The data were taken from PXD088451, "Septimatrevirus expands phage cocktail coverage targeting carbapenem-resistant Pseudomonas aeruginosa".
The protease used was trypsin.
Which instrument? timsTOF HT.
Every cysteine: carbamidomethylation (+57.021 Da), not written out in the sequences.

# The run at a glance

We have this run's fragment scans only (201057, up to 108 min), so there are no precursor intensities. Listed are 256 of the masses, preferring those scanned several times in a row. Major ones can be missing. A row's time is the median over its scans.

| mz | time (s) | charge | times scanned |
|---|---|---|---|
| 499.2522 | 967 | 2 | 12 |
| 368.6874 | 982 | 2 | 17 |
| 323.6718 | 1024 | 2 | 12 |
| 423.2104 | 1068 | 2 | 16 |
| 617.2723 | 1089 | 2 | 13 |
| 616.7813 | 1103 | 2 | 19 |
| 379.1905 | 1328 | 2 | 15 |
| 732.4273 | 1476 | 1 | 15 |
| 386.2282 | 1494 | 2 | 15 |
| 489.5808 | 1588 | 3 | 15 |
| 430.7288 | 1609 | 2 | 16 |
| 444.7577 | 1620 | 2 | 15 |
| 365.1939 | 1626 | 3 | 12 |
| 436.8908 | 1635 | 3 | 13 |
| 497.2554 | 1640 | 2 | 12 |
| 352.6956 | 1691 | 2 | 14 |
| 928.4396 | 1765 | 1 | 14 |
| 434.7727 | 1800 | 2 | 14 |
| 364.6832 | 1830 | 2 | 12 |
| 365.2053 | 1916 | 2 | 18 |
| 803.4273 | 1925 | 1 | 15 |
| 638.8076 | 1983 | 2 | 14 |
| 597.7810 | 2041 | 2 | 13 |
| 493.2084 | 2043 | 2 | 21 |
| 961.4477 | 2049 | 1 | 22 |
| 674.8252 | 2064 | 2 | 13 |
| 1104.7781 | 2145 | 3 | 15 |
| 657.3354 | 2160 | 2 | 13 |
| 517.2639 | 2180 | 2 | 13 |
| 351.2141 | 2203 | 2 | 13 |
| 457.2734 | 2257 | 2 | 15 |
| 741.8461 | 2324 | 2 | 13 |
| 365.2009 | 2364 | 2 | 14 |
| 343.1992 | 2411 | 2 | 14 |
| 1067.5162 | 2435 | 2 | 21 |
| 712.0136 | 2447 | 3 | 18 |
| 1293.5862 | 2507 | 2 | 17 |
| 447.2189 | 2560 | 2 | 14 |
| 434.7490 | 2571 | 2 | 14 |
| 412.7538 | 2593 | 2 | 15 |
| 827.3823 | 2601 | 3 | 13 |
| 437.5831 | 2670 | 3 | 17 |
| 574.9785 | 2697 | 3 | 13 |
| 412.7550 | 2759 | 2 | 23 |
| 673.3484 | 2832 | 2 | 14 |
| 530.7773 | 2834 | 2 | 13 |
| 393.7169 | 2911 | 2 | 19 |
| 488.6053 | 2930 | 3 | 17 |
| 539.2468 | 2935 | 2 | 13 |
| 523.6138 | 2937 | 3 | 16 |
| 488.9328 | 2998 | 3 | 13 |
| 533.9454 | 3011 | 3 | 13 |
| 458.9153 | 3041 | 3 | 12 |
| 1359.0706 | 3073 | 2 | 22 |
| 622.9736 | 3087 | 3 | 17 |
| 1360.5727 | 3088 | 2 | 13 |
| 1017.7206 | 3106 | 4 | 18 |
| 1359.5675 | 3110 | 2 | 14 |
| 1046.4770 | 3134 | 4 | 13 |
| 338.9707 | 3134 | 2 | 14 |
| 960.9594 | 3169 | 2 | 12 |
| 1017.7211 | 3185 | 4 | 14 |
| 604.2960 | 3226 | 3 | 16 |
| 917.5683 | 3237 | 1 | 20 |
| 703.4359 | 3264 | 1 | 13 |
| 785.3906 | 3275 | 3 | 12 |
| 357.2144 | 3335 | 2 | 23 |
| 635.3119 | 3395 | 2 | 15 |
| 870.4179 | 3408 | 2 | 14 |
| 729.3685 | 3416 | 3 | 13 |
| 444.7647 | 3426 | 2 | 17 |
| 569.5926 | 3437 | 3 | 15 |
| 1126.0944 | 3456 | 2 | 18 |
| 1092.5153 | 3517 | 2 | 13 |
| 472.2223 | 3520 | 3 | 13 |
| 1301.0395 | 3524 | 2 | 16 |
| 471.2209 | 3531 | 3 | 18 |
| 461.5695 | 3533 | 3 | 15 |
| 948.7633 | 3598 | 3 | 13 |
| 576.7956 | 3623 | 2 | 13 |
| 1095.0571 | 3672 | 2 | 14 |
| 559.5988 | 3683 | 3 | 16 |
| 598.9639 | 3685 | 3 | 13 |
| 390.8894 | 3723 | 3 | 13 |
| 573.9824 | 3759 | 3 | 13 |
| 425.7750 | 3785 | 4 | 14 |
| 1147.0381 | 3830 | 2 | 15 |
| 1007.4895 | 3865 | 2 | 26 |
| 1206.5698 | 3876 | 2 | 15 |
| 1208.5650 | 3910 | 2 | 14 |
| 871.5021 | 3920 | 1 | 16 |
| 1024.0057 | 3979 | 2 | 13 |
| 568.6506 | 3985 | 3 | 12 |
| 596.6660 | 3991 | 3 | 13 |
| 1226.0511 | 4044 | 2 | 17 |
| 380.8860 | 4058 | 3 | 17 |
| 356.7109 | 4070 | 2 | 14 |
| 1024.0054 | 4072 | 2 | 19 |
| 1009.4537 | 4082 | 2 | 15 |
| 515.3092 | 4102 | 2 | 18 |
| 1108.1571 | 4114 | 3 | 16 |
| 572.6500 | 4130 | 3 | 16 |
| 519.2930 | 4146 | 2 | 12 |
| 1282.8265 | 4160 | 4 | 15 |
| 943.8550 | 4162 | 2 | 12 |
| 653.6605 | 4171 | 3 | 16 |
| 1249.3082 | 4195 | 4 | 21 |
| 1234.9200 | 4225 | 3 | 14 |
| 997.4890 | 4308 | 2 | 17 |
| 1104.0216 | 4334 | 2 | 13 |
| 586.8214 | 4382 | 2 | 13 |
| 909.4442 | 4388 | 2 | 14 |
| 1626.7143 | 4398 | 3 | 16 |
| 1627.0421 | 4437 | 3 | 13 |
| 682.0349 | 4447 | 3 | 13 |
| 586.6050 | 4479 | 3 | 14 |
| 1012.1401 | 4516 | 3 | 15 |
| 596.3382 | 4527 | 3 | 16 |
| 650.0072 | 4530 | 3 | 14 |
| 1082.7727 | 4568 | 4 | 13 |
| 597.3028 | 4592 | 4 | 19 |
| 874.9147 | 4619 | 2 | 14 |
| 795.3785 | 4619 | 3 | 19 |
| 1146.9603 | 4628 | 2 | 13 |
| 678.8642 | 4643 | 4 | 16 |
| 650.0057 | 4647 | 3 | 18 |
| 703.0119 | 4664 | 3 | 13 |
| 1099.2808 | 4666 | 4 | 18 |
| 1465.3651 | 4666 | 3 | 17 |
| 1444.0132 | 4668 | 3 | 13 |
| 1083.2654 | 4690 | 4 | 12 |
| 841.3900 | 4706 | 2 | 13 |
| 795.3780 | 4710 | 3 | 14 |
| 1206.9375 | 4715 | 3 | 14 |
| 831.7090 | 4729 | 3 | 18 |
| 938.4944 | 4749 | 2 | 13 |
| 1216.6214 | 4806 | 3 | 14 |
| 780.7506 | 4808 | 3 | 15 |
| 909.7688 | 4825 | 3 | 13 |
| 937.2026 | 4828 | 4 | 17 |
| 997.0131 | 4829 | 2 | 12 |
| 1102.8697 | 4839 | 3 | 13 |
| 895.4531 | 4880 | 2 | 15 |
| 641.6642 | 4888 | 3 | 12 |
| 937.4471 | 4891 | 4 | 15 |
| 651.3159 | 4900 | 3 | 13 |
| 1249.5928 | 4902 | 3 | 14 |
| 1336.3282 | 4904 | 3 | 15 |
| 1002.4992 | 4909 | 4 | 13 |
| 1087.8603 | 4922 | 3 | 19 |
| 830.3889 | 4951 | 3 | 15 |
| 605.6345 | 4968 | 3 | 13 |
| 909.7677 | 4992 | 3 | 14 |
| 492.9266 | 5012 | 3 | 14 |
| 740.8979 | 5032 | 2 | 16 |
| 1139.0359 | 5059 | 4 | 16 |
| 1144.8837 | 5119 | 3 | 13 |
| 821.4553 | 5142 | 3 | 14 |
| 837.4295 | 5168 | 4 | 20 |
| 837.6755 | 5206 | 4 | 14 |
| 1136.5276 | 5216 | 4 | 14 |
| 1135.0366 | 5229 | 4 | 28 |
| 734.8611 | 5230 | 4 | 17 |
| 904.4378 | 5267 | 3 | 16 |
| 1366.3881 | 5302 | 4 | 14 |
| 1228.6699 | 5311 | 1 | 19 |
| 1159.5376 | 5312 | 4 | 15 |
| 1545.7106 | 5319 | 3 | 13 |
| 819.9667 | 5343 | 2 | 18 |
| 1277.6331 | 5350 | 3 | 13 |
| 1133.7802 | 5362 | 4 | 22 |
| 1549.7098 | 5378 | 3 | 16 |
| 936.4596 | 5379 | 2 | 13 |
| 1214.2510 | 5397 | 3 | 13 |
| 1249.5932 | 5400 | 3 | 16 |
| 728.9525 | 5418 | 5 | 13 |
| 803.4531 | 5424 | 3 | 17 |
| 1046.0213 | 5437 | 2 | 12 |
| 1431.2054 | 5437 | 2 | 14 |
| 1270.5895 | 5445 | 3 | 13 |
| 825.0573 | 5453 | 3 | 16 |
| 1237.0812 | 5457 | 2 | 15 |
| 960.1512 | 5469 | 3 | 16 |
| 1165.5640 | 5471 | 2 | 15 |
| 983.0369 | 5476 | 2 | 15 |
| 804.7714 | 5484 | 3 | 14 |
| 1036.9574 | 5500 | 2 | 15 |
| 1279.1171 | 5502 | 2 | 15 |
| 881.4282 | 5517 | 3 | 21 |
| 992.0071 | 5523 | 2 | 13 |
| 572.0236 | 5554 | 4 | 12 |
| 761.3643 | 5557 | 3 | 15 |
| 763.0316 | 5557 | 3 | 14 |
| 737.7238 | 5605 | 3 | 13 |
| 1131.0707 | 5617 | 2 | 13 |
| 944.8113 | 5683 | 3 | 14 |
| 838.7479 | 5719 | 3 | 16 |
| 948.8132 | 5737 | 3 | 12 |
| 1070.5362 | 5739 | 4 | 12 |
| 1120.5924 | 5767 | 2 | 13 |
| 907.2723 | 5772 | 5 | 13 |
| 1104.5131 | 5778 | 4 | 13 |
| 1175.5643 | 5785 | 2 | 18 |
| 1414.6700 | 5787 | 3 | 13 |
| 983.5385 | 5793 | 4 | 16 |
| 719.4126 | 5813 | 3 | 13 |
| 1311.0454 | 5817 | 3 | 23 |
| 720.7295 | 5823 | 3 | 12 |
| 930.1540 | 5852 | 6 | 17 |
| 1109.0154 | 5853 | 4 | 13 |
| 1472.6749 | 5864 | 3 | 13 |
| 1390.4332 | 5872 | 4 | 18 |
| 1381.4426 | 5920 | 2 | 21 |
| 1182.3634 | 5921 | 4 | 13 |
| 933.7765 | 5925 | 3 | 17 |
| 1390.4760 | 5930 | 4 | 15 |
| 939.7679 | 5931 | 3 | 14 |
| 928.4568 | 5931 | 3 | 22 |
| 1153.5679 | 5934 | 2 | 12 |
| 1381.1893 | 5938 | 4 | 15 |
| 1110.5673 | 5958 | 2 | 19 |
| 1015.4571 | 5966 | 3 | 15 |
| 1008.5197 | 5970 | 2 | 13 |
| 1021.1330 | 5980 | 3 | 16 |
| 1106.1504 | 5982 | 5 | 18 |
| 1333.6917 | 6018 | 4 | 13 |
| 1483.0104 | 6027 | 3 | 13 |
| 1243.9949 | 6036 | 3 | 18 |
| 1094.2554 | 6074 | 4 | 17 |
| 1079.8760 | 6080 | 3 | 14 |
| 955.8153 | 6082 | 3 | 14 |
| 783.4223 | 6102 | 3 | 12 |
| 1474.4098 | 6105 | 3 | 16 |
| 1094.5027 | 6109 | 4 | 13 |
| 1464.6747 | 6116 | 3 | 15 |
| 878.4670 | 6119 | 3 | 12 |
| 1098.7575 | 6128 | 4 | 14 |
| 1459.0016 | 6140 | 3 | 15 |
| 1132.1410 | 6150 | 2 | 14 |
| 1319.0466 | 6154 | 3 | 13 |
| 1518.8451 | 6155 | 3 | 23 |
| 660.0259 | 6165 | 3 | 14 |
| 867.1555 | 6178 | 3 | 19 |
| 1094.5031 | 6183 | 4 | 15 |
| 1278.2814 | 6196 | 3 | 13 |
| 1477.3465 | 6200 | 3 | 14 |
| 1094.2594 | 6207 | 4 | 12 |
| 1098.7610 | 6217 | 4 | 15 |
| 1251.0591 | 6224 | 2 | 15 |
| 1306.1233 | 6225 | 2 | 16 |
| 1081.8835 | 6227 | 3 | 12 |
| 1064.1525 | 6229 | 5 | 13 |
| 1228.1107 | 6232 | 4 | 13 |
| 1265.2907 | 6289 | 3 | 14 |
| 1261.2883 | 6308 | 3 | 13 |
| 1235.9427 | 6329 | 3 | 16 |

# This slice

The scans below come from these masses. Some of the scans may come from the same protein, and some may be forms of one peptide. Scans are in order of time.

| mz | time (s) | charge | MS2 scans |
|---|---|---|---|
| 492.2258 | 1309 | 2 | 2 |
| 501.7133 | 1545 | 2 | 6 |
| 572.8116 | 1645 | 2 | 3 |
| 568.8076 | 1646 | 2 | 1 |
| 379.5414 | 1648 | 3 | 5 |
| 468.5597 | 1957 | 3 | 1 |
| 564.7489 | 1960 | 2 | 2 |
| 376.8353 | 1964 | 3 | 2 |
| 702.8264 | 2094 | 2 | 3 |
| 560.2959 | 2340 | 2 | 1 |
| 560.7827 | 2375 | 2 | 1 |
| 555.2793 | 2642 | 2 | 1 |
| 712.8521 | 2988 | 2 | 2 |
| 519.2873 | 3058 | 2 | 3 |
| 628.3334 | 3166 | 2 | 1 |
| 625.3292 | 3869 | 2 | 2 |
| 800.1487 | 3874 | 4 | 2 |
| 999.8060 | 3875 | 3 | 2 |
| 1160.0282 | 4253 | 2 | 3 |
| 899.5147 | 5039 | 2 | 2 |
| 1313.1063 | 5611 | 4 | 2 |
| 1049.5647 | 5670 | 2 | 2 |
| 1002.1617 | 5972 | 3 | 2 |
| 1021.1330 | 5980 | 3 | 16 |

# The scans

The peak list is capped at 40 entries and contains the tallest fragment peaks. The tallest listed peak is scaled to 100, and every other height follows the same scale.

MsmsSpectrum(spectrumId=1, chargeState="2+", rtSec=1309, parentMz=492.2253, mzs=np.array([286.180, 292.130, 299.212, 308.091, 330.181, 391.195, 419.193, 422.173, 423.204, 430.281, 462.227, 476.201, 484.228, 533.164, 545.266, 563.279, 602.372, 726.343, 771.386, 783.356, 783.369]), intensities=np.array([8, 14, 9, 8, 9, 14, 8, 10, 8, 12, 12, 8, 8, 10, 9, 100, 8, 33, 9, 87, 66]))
Best match: AEGYATSER, 98%
Fragment ions: 391.20 = y3; 563.28 = y5; 726.34 = y6; 783.37 = y7; 545.27 = y5-H2O; 292.13 = int. GYA

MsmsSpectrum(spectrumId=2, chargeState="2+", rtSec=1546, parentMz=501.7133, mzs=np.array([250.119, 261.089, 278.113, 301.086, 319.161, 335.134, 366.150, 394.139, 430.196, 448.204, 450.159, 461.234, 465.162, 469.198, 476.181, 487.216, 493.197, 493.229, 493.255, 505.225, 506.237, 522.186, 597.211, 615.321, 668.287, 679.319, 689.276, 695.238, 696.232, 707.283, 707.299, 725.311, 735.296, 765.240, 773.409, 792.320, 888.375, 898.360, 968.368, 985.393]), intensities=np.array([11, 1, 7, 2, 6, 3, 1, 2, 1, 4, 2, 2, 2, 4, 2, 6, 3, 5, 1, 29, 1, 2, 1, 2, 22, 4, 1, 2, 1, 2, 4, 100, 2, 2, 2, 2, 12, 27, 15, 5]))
Best match: NYGYGEDGK, 99%
Fragment ions: 319.16 = y3; 448.20 = y4; 505.23 = y5; 668.29 = y6; 725.31 = y7; 888.38 = y8; 278.11 = b2; 335.13 = b3; 430.20 = y4-H2O; 487.22 = y5-H2O; 707.30 = y7-H2O; 261.09 = b2-NH3; 250.12 = a2; 493.20 = prec-NH3^2; 465.16 = int. YGED

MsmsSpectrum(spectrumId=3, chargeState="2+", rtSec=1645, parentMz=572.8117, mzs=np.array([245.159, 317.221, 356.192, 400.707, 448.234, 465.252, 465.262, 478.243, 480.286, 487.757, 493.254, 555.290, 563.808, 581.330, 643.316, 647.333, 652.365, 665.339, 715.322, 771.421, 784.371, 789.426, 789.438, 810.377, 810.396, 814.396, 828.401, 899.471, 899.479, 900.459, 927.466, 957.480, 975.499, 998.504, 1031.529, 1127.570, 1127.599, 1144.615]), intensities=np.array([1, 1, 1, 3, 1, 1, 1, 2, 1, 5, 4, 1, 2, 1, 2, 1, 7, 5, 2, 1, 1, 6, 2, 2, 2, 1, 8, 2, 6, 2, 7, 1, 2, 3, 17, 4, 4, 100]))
Best match: LGGQHATYVAK, 99%
Fragment ions: 317.22 = y3; 480.29 = y4; 581.33 = y5; 652.37 = y6; 789.43 = y7; 487.76 = y9^2; 1031.53 = y10; 356.19 = b4; 493.25 = b5; 665.34 = b7; 828.40 = b8; 927.47 = b9; 998.50 = b10; 771.42 = y7-H2O; 899.47 = y8-H2O; 900.46 = y8-NH3; 957.48 = y9-NH3; 647.33 = b7-H2O; 810.40 = b8-H2O; 563.81 = prec-H2O^2; 1144.62 = prec

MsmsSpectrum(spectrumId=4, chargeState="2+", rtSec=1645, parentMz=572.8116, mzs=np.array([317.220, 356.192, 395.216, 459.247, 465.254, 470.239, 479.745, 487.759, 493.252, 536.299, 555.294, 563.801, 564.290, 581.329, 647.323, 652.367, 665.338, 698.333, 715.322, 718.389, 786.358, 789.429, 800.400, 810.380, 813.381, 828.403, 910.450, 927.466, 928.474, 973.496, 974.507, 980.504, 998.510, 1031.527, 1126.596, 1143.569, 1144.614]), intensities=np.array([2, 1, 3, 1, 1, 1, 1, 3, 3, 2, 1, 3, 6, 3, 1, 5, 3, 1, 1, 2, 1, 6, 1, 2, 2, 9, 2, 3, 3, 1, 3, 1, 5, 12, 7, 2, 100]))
The same precursor as scan 3 and at about the same time. Shared peaks include scan 3's b9, b10, y3, y5, y6, y7, y9^2 and y10.
Best match: LGGQHATYVAK, 99%
Fragment ions: 317.22 = y3; 581.33 = y5; 652.37 = y6; 789.43 = y7; 395.22 = y7^2; 459.25 = y8^2; 974.51 = y9; 487.76 = y9^2; 1031.53 = y10; 356.19 = b4; 493.25 = b5; 564.29 = b6; 665.34 = b7; 828.40 = b8; 927.47 = b9; 998.51 = b10; 647.32 = b7-H2O; 810.38 = b8-H2O; 910.45 = b9-NH3; 980.50 = b10-H2O; 563.80 = prec-H2O^2; 1144.61 = prec; 928.47 = b9+i

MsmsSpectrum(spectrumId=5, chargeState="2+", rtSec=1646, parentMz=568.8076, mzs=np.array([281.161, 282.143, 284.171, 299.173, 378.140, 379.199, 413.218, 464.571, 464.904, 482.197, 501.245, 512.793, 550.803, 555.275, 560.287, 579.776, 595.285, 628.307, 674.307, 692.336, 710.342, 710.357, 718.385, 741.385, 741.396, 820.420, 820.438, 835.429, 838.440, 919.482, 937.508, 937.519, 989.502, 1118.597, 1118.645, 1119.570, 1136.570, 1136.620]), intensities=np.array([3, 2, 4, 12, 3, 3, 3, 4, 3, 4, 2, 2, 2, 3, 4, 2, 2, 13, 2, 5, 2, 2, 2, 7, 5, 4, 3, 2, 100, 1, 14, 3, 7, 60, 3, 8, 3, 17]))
Best match: QAVPLSQEHK, 99%
Fragment ions: 284.17 = y2; 413.22 = y3; 628.31 = y5; 741.39 = y6; 838.44 = y7; 937.51 = y8; 299.17 = b3; 820.44 = y7-H2O; 919.48 = y8-H2O; 281.16 = b3-H2O; 282.14 = b3-NH3; 379.20 = b4-NH3; 835.43 = b8-H2O; 560.29 = prec-NH3^2; 482.20 = int. SQEH; 555.28 = int. PLSQE; 692.34 = int. PLSQEH

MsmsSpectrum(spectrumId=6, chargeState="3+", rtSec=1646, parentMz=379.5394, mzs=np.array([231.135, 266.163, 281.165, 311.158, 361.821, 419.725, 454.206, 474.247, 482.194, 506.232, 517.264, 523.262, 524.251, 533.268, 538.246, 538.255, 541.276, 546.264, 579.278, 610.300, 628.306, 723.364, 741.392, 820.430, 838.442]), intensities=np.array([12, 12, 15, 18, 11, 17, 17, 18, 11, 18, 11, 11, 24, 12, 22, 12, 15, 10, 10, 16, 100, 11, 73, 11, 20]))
Same neutral mass as scan 5, in a different charge state and at about the same time. Recurring here: that scan's y5, y6 and y7.
Best match: QAVPLSQEHK, 90%
Fragment ions: 541.28 = y4; 628.31 = y5; 741.39 = y6; 838.44 = y7; 419.73 = y7^2; 266.16 = y2-H2O; 523.26 = y4-H2O; 524.25 = y4-NH3; 610.30 = y5-H2O; 820.43 = y7-H2O; 281.17 = b3-H2O

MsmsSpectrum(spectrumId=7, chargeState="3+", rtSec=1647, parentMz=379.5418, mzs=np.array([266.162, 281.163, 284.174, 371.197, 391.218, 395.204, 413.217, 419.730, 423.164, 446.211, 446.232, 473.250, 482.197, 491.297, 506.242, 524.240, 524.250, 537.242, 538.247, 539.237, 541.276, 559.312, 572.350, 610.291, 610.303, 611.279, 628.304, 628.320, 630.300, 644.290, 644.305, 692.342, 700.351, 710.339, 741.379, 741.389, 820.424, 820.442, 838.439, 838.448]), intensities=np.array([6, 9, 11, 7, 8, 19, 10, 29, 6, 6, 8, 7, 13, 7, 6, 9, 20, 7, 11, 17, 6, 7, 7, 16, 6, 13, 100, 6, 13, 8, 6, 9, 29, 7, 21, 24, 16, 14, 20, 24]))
Same neutral mass as scan 5, in a different charge state and at about the same time. Recurring here: scan 5's y2, y3, y5, y6 and y7.
Best match: QAVPLSQEHK, 99%
Fragment ions: 284.17 = y2; 413.22 = y3; 541.28 = y4; 628.30 = y5; 741.39 = y6; 371.20 = y6^2; 838.44 = y7; 419.73 = y7^2; 266.16 = y2-H2O; 395.20 = y3-H2O; 524.25 = y4-NH3; 610.29 = y5-H2O; 611.28 = y5-NH3; 820.42 = y7-H2O; 281.16 = b3-H2O; 491.30 = b5-H2O; 482.20 = int. SQEH; 692.34 = int. PLSQEH

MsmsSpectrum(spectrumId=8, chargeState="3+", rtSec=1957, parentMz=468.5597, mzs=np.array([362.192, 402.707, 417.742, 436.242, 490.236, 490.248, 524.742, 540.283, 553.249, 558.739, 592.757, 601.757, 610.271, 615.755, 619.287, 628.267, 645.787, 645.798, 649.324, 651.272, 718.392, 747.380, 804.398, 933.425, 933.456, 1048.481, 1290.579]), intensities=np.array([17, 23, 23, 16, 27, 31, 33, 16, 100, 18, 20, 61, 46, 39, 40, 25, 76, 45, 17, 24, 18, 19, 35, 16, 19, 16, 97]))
Best match: LANGDEGKEWER, 99%
Fragment ions: 490.24 = y3; 619.29 = y4; 747.38 = y5; 804.40 = y6; 402.71 = y6^2; 933.46 = y7; 1048.48 = y8; 524.74 = y8^2; 553.25 = y9^2; 610.27 = y10^2; 1290.58 = y11; 645.79 = y11^2; 601.76 = y10-NH3^2

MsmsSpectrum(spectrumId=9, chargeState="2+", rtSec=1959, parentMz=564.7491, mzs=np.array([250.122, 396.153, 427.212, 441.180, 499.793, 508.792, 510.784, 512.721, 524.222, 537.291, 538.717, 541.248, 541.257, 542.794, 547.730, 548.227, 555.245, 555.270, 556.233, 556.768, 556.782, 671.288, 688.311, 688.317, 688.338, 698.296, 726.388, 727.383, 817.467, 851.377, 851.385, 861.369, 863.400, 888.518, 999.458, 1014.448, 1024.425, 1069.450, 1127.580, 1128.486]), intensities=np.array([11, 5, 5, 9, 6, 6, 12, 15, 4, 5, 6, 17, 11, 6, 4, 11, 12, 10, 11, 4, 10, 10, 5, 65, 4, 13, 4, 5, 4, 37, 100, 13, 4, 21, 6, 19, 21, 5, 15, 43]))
Best match: NYYFNHDR, 99%
Fragment ions: 427.21 = y3; 541.25 = y4; 688.32 = y5; 851.38 = y6; 1014.45 = y7; 441.18 = b3; 524.22 = y4-NH3; 671.29 = y5-NH3; 250.12 = a2; 556.23 = prec-NH3^2; 1128.49 = prec

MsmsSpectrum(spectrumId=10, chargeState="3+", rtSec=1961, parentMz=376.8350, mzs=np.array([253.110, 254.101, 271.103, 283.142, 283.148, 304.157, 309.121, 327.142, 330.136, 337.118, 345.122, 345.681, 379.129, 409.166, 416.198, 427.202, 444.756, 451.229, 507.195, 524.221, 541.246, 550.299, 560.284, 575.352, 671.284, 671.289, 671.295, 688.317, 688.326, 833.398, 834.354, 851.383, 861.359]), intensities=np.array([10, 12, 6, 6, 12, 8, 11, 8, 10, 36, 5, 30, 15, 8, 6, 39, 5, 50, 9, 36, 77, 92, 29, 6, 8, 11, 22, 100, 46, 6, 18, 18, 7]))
Same neutral mass as scan 9, at another charge and at about the same time. The peaks in common include scan 9's y3, y4, y5 and y6.
Best match: NYYFNHDR, 99%
Fragment ions: 427.20 = y3; 541.25 = y4; 688.32 = y5; 851.38 = y6; 524.22 = y4-NH3; 671.29 = y5-NH3; 834.35 = y6-NH3

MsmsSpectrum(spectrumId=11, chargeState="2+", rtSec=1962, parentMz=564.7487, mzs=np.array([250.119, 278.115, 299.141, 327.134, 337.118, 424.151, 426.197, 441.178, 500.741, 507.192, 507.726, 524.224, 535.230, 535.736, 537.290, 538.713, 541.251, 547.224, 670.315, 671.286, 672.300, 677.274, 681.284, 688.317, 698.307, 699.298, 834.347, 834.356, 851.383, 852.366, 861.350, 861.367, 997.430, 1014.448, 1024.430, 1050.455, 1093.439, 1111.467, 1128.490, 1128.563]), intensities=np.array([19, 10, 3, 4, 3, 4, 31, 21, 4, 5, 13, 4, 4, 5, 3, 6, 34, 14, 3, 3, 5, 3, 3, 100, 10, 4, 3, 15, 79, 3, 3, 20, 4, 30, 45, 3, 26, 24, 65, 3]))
The same neutral mass as scan 10, at another charge and at about the same time. Recurring here: scan 10's y4, y5 and y6.
Best match: NYYFNHDR, 99%
Fragment ions: 541.25 = y4; 688.32 = y5; 851.38 = y6; 426.20 = y6^2; 1014.45 = y7; 507.73 = y7^2; 278.12 = b2; 441.18 = b3; 524.22 = y4-NH3; 670.32 = y5-H2O; 671.29 = y5-NH3; 834.36 = y6-NH3; 997.43 = y7-NH3; 424.15 = b3-NH3; 250.12 = a2; 1128.49 = prec; 299.14 = int. YY-CO; 327.13 = int. YY

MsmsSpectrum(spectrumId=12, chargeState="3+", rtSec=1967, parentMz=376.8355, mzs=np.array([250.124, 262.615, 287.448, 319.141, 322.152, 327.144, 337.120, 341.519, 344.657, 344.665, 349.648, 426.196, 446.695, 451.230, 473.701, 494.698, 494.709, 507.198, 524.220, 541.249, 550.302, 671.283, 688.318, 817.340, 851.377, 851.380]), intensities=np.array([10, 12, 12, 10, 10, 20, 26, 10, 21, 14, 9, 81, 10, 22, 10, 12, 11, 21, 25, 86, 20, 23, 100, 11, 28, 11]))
The same neutral mass as scan 9, at another charge and at about the same time. The peaks in common include scan 9's y4, y5 and y6.
Best match: NYYFNHDR, 90%
Fragment ions: 541.25 = y4; 688.32 = y5; 344.67 = y5^2; 851.38 = y6; 426.20 = y6^2; 524.22 = y4-NH3; 262.62 = y4-NH3^2; 671.28 = y5-NH3

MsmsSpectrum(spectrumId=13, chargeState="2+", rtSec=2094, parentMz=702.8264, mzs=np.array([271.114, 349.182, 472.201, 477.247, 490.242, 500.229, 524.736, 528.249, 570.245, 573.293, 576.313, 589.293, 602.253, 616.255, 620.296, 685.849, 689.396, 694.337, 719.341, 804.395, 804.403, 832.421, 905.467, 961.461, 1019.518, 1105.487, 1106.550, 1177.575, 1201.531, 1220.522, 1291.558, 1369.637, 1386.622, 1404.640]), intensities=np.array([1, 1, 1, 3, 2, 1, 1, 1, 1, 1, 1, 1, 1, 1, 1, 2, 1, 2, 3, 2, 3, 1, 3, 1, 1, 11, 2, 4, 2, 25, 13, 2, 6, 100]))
Relative to scan 8, the neutral mass is about 0.98 Da heavier. Recurring here: scan 8's y3, y6 and y8^2. Moved by the same mass: scan 8's y11 to 1291.56.
Best match: LAN(+0.98)GDEGKEWER, 99%
Fragment ions: 490.24 = y3; 804.40 = y6; 524.74 = y8^2; 1105.49 = y9; 1220.52 = y10; 1291.56 = y11; 472.20 = b5; 602.25 = y4-NH3; 1404.64 = prec

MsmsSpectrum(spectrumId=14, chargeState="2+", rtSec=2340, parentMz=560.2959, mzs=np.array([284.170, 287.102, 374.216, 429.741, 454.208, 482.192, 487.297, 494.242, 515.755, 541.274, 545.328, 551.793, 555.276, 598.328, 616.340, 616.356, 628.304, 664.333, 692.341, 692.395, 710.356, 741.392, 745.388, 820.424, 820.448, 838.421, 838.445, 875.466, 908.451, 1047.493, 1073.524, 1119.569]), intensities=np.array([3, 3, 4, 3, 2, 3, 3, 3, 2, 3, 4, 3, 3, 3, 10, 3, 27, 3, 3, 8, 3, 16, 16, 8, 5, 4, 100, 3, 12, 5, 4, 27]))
Compared with scan 6, this peptide measures about 17.02 Da lighter. Shared peaks include that scan's y4, y5, y6 and y7.
Best match: (-17.03)-QAVPLSQEHK, 99%
Fragment ions: 284.17 = y2; 541.27 = y4; 628.30 = y5; 741.39 = y6; 838.45 = y7; 820.42 = y7-H2O; 555.28 = int. PLSQE; 692.34 = int. PLSQEH

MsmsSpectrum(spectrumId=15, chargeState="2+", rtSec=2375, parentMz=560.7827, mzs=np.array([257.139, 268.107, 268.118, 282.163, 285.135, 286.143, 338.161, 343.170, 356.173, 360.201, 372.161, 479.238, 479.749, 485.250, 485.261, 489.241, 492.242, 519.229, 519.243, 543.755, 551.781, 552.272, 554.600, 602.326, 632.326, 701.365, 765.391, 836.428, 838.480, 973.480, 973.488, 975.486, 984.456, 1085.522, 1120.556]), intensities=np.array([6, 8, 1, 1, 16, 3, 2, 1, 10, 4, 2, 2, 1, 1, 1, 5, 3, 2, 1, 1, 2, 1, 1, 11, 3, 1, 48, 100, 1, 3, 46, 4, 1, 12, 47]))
Best match: FHAYLENAR, 99%
Fragment ions: 360.20 = y3; 489.24 = y4; 602.33 = y5; 765.39 = y6; 836.43 = y7; 973.49 = y8; 285.14 = b2; 356.17 = b3; 632.33 = b5; 343.17 = y3-NH3; 338.16 = b3-H2O; 257.14 = a2; 551.78 = prec-H2O^2; 552.27 = prec-NH3^2; 1120.56 = prec; 485.25 = int. HAYL

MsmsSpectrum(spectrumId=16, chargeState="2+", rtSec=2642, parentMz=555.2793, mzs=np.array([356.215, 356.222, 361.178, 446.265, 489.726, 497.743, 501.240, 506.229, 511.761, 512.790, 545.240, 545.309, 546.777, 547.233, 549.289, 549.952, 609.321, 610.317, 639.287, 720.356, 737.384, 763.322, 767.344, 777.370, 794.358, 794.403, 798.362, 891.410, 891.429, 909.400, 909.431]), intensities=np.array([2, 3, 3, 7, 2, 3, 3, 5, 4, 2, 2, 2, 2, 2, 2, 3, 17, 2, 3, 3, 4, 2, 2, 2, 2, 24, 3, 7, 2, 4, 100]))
Best match: SLDGQYGLEK, 99%
Fragment ions: 446.27 = y4; 609.32 = y5; 737.38 = y6; 794.40 = y7; 909.43 = y8; 511.76 = y9^2; 720.36 = y6-NH3; 777.37 = y7-NH3; 891.43 = y8-H2O

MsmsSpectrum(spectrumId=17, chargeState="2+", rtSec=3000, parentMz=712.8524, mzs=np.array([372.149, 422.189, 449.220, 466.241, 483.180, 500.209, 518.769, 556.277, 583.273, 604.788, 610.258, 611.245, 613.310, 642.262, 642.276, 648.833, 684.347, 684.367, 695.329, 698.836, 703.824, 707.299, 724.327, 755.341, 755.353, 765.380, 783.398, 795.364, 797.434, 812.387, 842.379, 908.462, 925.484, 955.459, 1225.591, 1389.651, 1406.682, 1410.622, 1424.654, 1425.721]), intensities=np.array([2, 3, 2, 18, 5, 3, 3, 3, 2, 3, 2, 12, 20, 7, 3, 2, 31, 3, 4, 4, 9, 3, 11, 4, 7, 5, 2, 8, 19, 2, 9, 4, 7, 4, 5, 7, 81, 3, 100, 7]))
Best match: no confident match

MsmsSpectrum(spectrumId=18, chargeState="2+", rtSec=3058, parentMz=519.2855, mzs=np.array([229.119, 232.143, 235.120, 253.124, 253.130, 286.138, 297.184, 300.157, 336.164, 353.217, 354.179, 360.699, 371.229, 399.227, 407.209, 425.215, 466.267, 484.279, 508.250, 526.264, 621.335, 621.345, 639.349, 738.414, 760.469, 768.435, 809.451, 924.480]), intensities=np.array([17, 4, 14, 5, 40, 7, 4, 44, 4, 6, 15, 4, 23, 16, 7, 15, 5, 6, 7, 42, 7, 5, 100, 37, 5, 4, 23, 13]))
Best match: LDAVLTATPH, 99%
Fragment ions: 253.13 = y2; 354.18 = y3; 425.22 = y4; 526.26 = y5; 639.35 = y6; 738.41 = y7; 809.45 = y8; 924.48 = y9; 229.12 = b2; 300.16 = b3; 399.23 = b4; 235.12 = y2-H2O; 336.16 = y3-H2O; 407.21 = y4-H2O; 508.25 = y5-H2O; 621.34 = y6-H2O; 371.23 = a4; 286.14 = int. DAV

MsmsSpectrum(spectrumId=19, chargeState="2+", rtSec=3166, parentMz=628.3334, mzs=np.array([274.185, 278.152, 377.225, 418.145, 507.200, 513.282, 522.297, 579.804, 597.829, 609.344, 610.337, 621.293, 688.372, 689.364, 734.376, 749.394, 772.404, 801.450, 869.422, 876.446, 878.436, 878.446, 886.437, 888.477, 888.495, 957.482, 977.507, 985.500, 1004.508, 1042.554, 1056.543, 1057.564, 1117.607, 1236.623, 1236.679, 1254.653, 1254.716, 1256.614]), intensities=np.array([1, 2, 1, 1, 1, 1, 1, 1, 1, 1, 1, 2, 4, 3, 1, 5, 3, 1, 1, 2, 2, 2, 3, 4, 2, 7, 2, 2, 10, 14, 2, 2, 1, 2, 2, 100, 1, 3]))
Best match: HIQAALDEVMK with an M+1 precursor, 90%
Fragment ions: 278.15 = y2; 377.23 = y3; 621.29 = y5; 734.38 = y6; 876.45 = y8; 1004.51 = y9; 749.39 = b7; 878.44 = b8; 977.51 = b9; 1254.65 = prec

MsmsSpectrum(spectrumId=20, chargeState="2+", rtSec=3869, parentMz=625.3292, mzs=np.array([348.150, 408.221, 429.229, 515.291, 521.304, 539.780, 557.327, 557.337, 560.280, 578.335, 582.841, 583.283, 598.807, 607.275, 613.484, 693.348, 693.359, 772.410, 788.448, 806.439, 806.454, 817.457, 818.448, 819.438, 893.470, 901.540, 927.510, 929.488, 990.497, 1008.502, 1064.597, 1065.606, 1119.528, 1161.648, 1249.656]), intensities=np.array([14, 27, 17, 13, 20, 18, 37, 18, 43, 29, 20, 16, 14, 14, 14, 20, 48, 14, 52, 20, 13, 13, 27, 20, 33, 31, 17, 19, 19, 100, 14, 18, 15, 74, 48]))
Best match: LQDSLN(+0.98)GLFGGK, 99%
Fragment ions: 408.22 = y4; 521.30 = y5; 578.34 = y6; 693.36 = y7; 806.44 = y8; 893.47 = y9; 1008.50 = y10; 990.50 = y10-H2O; 1119.53 = y11-NH3; 560.28 = y11-NH3^2

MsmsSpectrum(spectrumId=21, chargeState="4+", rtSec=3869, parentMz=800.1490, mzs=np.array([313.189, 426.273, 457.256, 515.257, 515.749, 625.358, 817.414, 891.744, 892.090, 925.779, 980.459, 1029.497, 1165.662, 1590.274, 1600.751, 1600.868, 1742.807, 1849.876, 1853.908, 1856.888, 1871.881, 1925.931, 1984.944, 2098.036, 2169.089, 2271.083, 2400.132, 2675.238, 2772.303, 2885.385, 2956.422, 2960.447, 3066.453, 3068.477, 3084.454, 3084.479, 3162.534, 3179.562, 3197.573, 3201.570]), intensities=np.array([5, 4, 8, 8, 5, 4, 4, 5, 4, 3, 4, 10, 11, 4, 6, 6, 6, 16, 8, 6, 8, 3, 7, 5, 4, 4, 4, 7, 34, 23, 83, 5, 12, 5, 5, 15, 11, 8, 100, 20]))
Best match: LQAIVDSAEKDGVHFDQMIAPDNKDGQQK, 90%
Fragment ions: 817.41 = y7; 1029.50 = y9; 515.26 = y9^2; 1871.88 = y16; 2271.08 = y20; 2400.13 = y21; 891.74 = y24^3; 2772.30 = y25; 2885.39 = y26; 2956.42 = y27; 3084.48 = y28; 313.19 = b3; 426.27 = b4; 1853.91 = b17; 1984.94 = b18; 2098.04 = b19; 2169.09 = b20; 3066.45 = y28-H2O; 3197.57 = prec

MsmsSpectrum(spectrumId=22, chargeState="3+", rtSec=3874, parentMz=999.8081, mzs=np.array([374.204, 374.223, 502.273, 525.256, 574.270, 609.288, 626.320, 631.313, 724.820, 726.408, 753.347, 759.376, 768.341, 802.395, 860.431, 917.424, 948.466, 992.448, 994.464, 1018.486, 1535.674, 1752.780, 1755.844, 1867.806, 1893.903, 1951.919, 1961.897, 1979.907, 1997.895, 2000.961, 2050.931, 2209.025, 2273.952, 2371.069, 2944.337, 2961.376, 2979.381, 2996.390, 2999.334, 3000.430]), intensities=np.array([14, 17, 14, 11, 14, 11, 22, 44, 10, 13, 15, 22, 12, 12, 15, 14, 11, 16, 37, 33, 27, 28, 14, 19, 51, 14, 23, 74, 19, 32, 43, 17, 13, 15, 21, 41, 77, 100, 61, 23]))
Best match: QIDPATYEADYQSAQANLASTQEQAQR, 90%
Fragment ions: 502.27 = y4; 631.31 = y5; 759.38 = y6; 860.43 = y7; 1018.49 = y9; 1893.90 = y17; 2209.03 = y20; 626.32 = b6; 1752.78 = b16; 1979.91 = b18; 2050.93 = b19; 609.29 = b6-NH3; 1535.67 = b14-H2O; 1961.90 = b18-H2O; 1951.92 = a18

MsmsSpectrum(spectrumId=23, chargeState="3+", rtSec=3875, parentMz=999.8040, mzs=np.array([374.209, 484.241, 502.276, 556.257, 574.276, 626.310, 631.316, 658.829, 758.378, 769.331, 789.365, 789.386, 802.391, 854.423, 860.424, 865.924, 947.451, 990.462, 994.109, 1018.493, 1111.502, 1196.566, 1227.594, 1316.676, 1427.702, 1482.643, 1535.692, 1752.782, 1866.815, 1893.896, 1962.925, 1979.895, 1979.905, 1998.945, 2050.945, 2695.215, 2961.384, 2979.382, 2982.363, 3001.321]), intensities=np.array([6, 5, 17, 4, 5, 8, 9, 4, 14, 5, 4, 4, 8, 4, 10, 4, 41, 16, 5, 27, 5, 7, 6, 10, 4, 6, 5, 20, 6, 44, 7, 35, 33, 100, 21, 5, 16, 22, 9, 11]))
Same precursor as scan 22 and at about the same time. Recurring here: scan 22's b16, b18, b19, y4, y5, y7, y9 and y17.
Best match: QIDPATYEADYQSAQANLASTQEQAQR, 99%
Fragment ions: 374.21 = y3; 502.28 = y4; 631.32 = y5; 860.42 = y7; 947.45 = y8; 1018.49 = y9; 1316.68 = y12; 658.83 = y12^2; 758.38 = y14^2; 865.92 = y16^2; 1893.90 = y17; 626.31 = b6; 789.39 = b7; 1482.64 = b13; 1752.78 = b16; 1866.82 = b17; 1979.90 = b18; 2050.95 = b19; 2695.22 = b25; 1227.59 = y11-H2O; 1427.70 = y13-NH3; 1535.69 = b14-H2O; 994.11 = prec-NH3^3

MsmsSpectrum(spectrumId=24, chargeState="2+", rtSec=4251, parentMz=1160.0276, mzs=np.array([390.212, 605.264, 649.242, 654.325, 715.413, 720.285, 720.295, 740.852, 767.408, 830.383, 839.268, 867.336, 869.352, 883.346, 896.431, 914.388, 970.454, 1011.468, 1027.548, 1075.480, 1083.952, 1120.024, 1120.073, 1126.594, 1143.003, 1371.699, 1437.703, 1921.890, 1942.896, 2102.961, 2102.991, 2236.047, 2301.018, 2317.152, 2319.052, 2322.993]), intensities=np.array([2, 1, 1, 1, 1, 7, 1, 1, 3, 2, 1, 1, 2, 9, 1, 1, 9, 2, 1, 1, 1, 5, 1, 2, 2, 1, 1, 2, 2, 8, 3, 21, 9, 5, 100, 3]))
Best match: DTYPDGAYPNTLDELTYNTR, 99%
Fragment ions: 390.21 = y3; 654.33 = y5; 767.41 = y6; 896.43 = y7; 1011.47 = y8; 970.45 = y17^2; 2102.96 = y18; 649.24 = b6; 720.29 = b7; 883.35 = b8; 1921.89 = y17-H2O; 2319.05 = prec

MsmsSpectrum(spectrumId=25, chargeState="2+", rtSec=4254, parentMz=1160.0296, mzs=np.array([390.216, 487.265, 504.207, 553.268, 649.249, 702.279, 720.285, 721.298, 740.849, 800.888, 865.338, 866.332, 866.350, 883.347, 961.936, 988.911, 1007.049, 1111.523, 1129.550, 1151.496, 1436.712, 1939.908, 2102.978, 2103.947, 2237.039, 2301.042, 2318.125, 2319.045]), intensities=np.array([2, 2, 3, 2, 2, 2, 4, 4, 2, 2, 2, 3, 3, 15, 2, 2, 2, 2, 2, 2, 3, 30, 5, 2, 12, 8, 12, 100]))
The same precursor as scan 24 and at about the same time. The peaks in common include scan 24's b6, b7, b8, y3 and y18.
Best match: DTYPDGAYPNTLDELTYNTR, 90%
Fragment ions: 390.22 = y3; 553.27 = y4; 1436.71 = y12; 1939.91 = y17; 2102.98 = y18; 649.25 = b6; 720.29 = b7; 883.35 = b8; 961.94 = y17-NH3^2; 702.28 = b7-H2O; 865.34 = b8-H2O; 2319.05 = prec; 504.21 = int. PDGAY

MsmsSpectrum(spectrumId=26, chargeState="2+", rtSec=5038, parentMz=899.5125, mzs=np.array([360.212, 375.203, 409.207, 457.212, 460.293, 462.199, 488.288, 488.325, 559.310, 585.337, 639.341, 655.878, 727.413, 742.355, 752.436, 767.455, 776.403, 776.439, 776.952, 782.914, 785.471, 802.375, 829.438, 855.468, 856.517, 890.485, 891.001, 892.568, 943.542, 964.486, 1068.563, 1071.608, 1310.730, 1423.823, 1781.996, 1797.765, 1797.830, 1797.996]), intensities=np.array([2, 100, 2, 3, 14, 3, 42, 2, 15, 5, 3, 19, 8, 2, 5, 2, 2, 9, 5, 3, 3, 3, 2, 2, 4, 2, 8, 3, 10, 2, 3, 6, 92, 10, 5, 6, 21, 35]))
Best match: FVQIPAAQSALISLDPK, 99%
Fragment ions: 559.31 = y5; 785.47 = y7; 856.52 = y8; 943.54 = y9; 1071.61 = y10; 1310.73 = y13; 655.88 = y13^2; 1423.82 = y14; 776.44 = y15^2; 375.20 = b3; 488.29 = b4; 585.34 = b5; 727.41 = b7; 855.47 = b8; 767.46 = y7-H2O; 639.34 = b6-NH3; 460.29 = a4; 891.00 = prec-NH3^2

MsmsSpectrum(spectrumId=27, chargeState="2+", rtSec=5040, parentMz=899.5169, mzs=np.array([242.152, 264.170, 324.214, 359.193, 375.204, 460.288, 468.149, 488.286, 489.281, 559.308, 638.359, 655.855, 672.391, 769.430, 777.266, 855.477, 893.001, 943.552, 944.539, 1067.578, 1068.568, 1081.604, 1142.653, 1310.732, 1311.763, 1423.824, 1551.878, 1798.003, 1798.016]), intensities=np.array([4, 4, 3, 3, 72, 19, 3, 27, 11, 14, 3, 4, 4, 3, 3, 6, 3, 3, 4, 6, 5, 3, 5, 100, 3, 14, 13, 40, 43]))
Same precursor as scan 26 and at about the same time. The peaks in common include scan 26's b3, b4, b8, y5, y9, y13 and y14.
Best match: FVQIPAAQSALISLDPK, 99%
Fragment ions: 359.19 = y3; 559.31 = y5; 672.39 = y6; 943.55 = y9; 1142.65 = y11; 1310.73 = y13; 1423.82 = y14; 1551.88 = y15; 375.20 = b3; 488.29 = b4; 855.48 = b8; 638.36 = b6-H2O; 1798.02 = prec; 242.15 = int. QI

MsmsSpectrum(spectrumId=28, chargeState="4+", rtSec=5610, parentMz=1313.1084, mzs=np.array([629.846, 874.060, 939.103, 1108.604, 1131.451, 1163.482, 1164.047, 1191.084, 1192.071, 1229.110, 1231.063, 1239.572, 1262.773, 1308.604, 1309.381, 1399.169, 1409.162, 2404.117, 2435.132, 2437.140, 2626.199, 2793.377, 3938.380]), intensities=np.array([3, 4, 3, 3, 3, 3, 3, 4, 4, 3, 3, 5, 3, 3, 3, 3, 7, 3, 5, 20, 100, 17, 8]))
Best match: unknown

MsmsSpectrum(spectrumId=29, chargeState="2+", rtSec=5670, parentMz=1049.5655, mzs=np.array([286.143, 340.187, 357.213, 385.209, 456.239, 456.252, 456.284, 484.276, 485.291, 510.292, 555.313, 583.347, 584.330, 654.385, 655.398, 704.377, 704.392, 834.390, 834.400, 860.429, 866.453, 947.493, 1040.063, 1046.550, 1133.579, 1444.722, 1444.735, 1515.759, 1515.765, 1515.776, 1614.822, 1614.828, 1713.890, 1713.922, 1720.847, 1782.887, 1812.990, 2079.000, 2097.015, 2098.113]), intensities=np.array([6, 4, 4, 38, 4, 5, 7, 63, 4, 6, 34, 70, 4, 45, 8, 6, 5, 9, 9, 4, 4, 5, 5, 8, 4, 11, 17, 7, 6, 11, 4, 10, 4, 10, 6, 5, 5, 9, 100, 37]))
Best match: ADVVVVAPDVSGWVTDLEVK, 90%
Fragment ions: 704.38 = y6; 1046.55 = y9; 1133.58 = y10; 1444.74 = y13; 1515.77 = y14; 1614.83 = y15; 1713.89 = y16; 1812.99 = y17; 286.14 = b3; 385.21 = b4; 484.28 = b5; 583.35 = b6; 654.39 = b7; 866.45 = b9; 357.21 = y3-H2O; 456.28 = a5; 2098.11 = prec

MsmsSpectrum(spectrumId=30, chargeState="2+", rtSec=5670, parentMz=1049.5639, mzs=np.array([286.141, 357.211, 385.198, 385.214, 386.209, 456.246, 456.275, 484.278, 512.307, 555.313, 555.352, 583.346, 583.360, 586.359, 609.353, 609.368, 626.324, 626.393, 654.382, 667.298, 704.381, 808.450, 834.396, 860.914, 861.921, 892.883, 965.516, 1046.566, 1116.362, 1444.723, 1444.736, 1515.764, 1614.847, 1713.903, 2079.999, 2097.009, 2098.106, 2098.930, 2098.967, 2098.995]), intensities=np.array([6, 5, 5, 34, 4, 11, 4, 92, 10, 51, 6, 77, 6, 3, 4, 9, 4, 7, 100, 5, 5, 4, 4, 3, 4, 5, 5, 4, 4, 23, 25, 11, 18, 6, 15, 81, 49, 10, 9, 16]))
The same precursor as scan 29 and at about the same time. Recurring here: scan 29's b6, b7, y6, y9, y13, y14, y15 and y16.
Best match: ADVVVVAPDVSGWVTDLEVK, 90%
Fragment ions: 704.38 = y6; 1046.57 = y9; 1444.74 = y13; 1515.76 = y14; 1614.85 = y15; 1713.90 = y16; 286.14 = b3; 385.21 = b4; 484.28 = b5; 583.35 = b6; 654.38 = b7; 965.52 = b10; 357.21 = y3-H2O; 555.35 = a6; 626.39 = a7; 2098.11 = prec

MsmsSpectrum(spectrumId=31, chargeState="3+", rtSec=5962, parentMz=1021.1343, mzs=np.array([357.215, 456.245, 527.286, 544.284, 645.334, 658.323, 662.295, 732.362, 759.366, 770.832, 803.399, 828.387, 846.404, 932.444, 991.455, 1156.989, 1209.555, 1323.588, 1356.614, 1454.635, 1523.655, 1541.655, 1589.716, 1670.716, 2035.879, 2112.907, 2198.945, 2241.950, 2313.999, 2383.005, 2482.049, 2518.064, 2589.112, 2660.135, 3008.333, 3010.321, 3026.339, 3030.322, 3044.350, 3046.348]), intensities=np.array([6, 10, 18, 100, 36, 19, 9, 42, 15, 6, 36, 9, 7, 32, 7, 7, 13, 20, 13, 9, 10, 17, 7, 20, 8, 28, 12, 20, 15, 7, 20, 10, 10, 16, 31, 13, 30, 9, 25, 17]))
Best match: unknown

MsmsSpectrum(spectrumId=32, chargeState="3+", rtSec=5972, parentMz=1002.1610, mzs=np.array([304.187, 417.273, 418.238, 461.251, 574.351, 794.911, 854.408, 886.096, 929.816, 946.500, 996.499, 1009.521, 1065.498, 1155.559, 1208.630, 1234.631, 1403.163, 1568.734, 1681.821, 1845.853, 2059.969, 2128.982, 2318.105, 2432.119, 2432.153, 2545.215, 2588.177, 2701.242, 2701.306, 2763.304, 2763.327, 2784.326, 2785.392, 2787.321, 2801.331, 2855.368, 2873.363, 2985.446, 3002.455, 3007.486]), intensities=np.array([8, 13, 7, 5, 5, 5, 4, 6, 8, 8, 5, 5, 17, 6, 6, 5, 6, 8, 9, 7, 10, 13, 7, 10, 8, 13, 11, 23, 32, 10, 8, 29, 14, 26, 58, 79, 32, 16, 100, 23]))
Best match: LQAFLDADDLHEEALDYVATHGYLTAL, 90%
Fragment ions: 304.19 = y3; 417.27 = y4; 946.50 = y9; 1208.63 = y11; 2432.12 = y22; 2545.22 = y23; 2763.30 = y25; 1568.73 = b14; 1681.82 = b15; 1065.50 = b19^2; 2588.18 = b23; 2701.31 = b24; 2873.36 = b26; 2784.33 = b25-H2O; 2855.37 = b26-H2O; 996.50 = prec-NH3^3

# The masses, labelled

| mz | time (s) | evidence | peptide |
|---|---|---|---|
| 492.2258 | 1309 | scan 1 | AEGYATSER |
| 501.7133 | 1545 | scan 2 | NYGYGEDGK |
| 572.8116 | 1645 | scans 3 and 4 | LGGQHATYVAK |
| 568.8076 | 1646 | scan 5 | QAVPLSQEHK |
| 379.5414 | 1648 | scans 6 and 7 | QAVPLSQEHK |
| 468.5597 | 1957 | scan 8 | LANGDEGKEWER |
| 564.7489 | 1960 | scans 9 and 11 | NYYFNHDR |
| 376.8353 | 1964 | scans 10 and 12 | NYYFNHDR |
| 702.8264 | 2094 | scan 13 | LAN(+0.98)GDEGKEWER |
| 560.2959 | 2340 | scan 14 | (-17.03)-QAVPLSQEHK |
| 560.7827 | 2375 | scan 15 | FHAYLENAR |
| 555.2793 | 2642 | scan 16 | SLDGQYGLEK |
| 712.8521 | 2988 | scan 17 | unknown |
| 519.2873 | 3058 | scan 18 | LDAVLTATPH |
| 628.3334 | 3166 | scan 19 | HIQAALDEVMK with an M+1 precursor |
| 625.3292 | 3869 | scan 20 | LQDSLN(+0.98)GLFGGK |
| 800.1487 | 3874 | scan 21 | LQAIVDSAEKDGVHFDQMIAPDNKDGQQK |
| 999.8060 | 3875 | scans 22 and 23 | QIDPATYEADYQSAQANLASTQEQAQR |
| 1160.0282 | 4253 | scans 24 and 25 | DTYPDGAYPNTLDELTYNTR |
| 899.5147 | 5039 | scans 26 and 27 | FVQIPAAQSALISLDPK |
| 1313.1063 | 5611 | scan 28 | unknown |
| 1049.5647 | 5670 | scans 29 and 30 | ADVVVVAPDVSGWVTDLEVK |
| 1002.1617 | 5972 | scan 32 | LQAFLDADDLHEEALDYVATHGYLTAL |
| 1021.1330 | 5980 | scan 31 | unknown |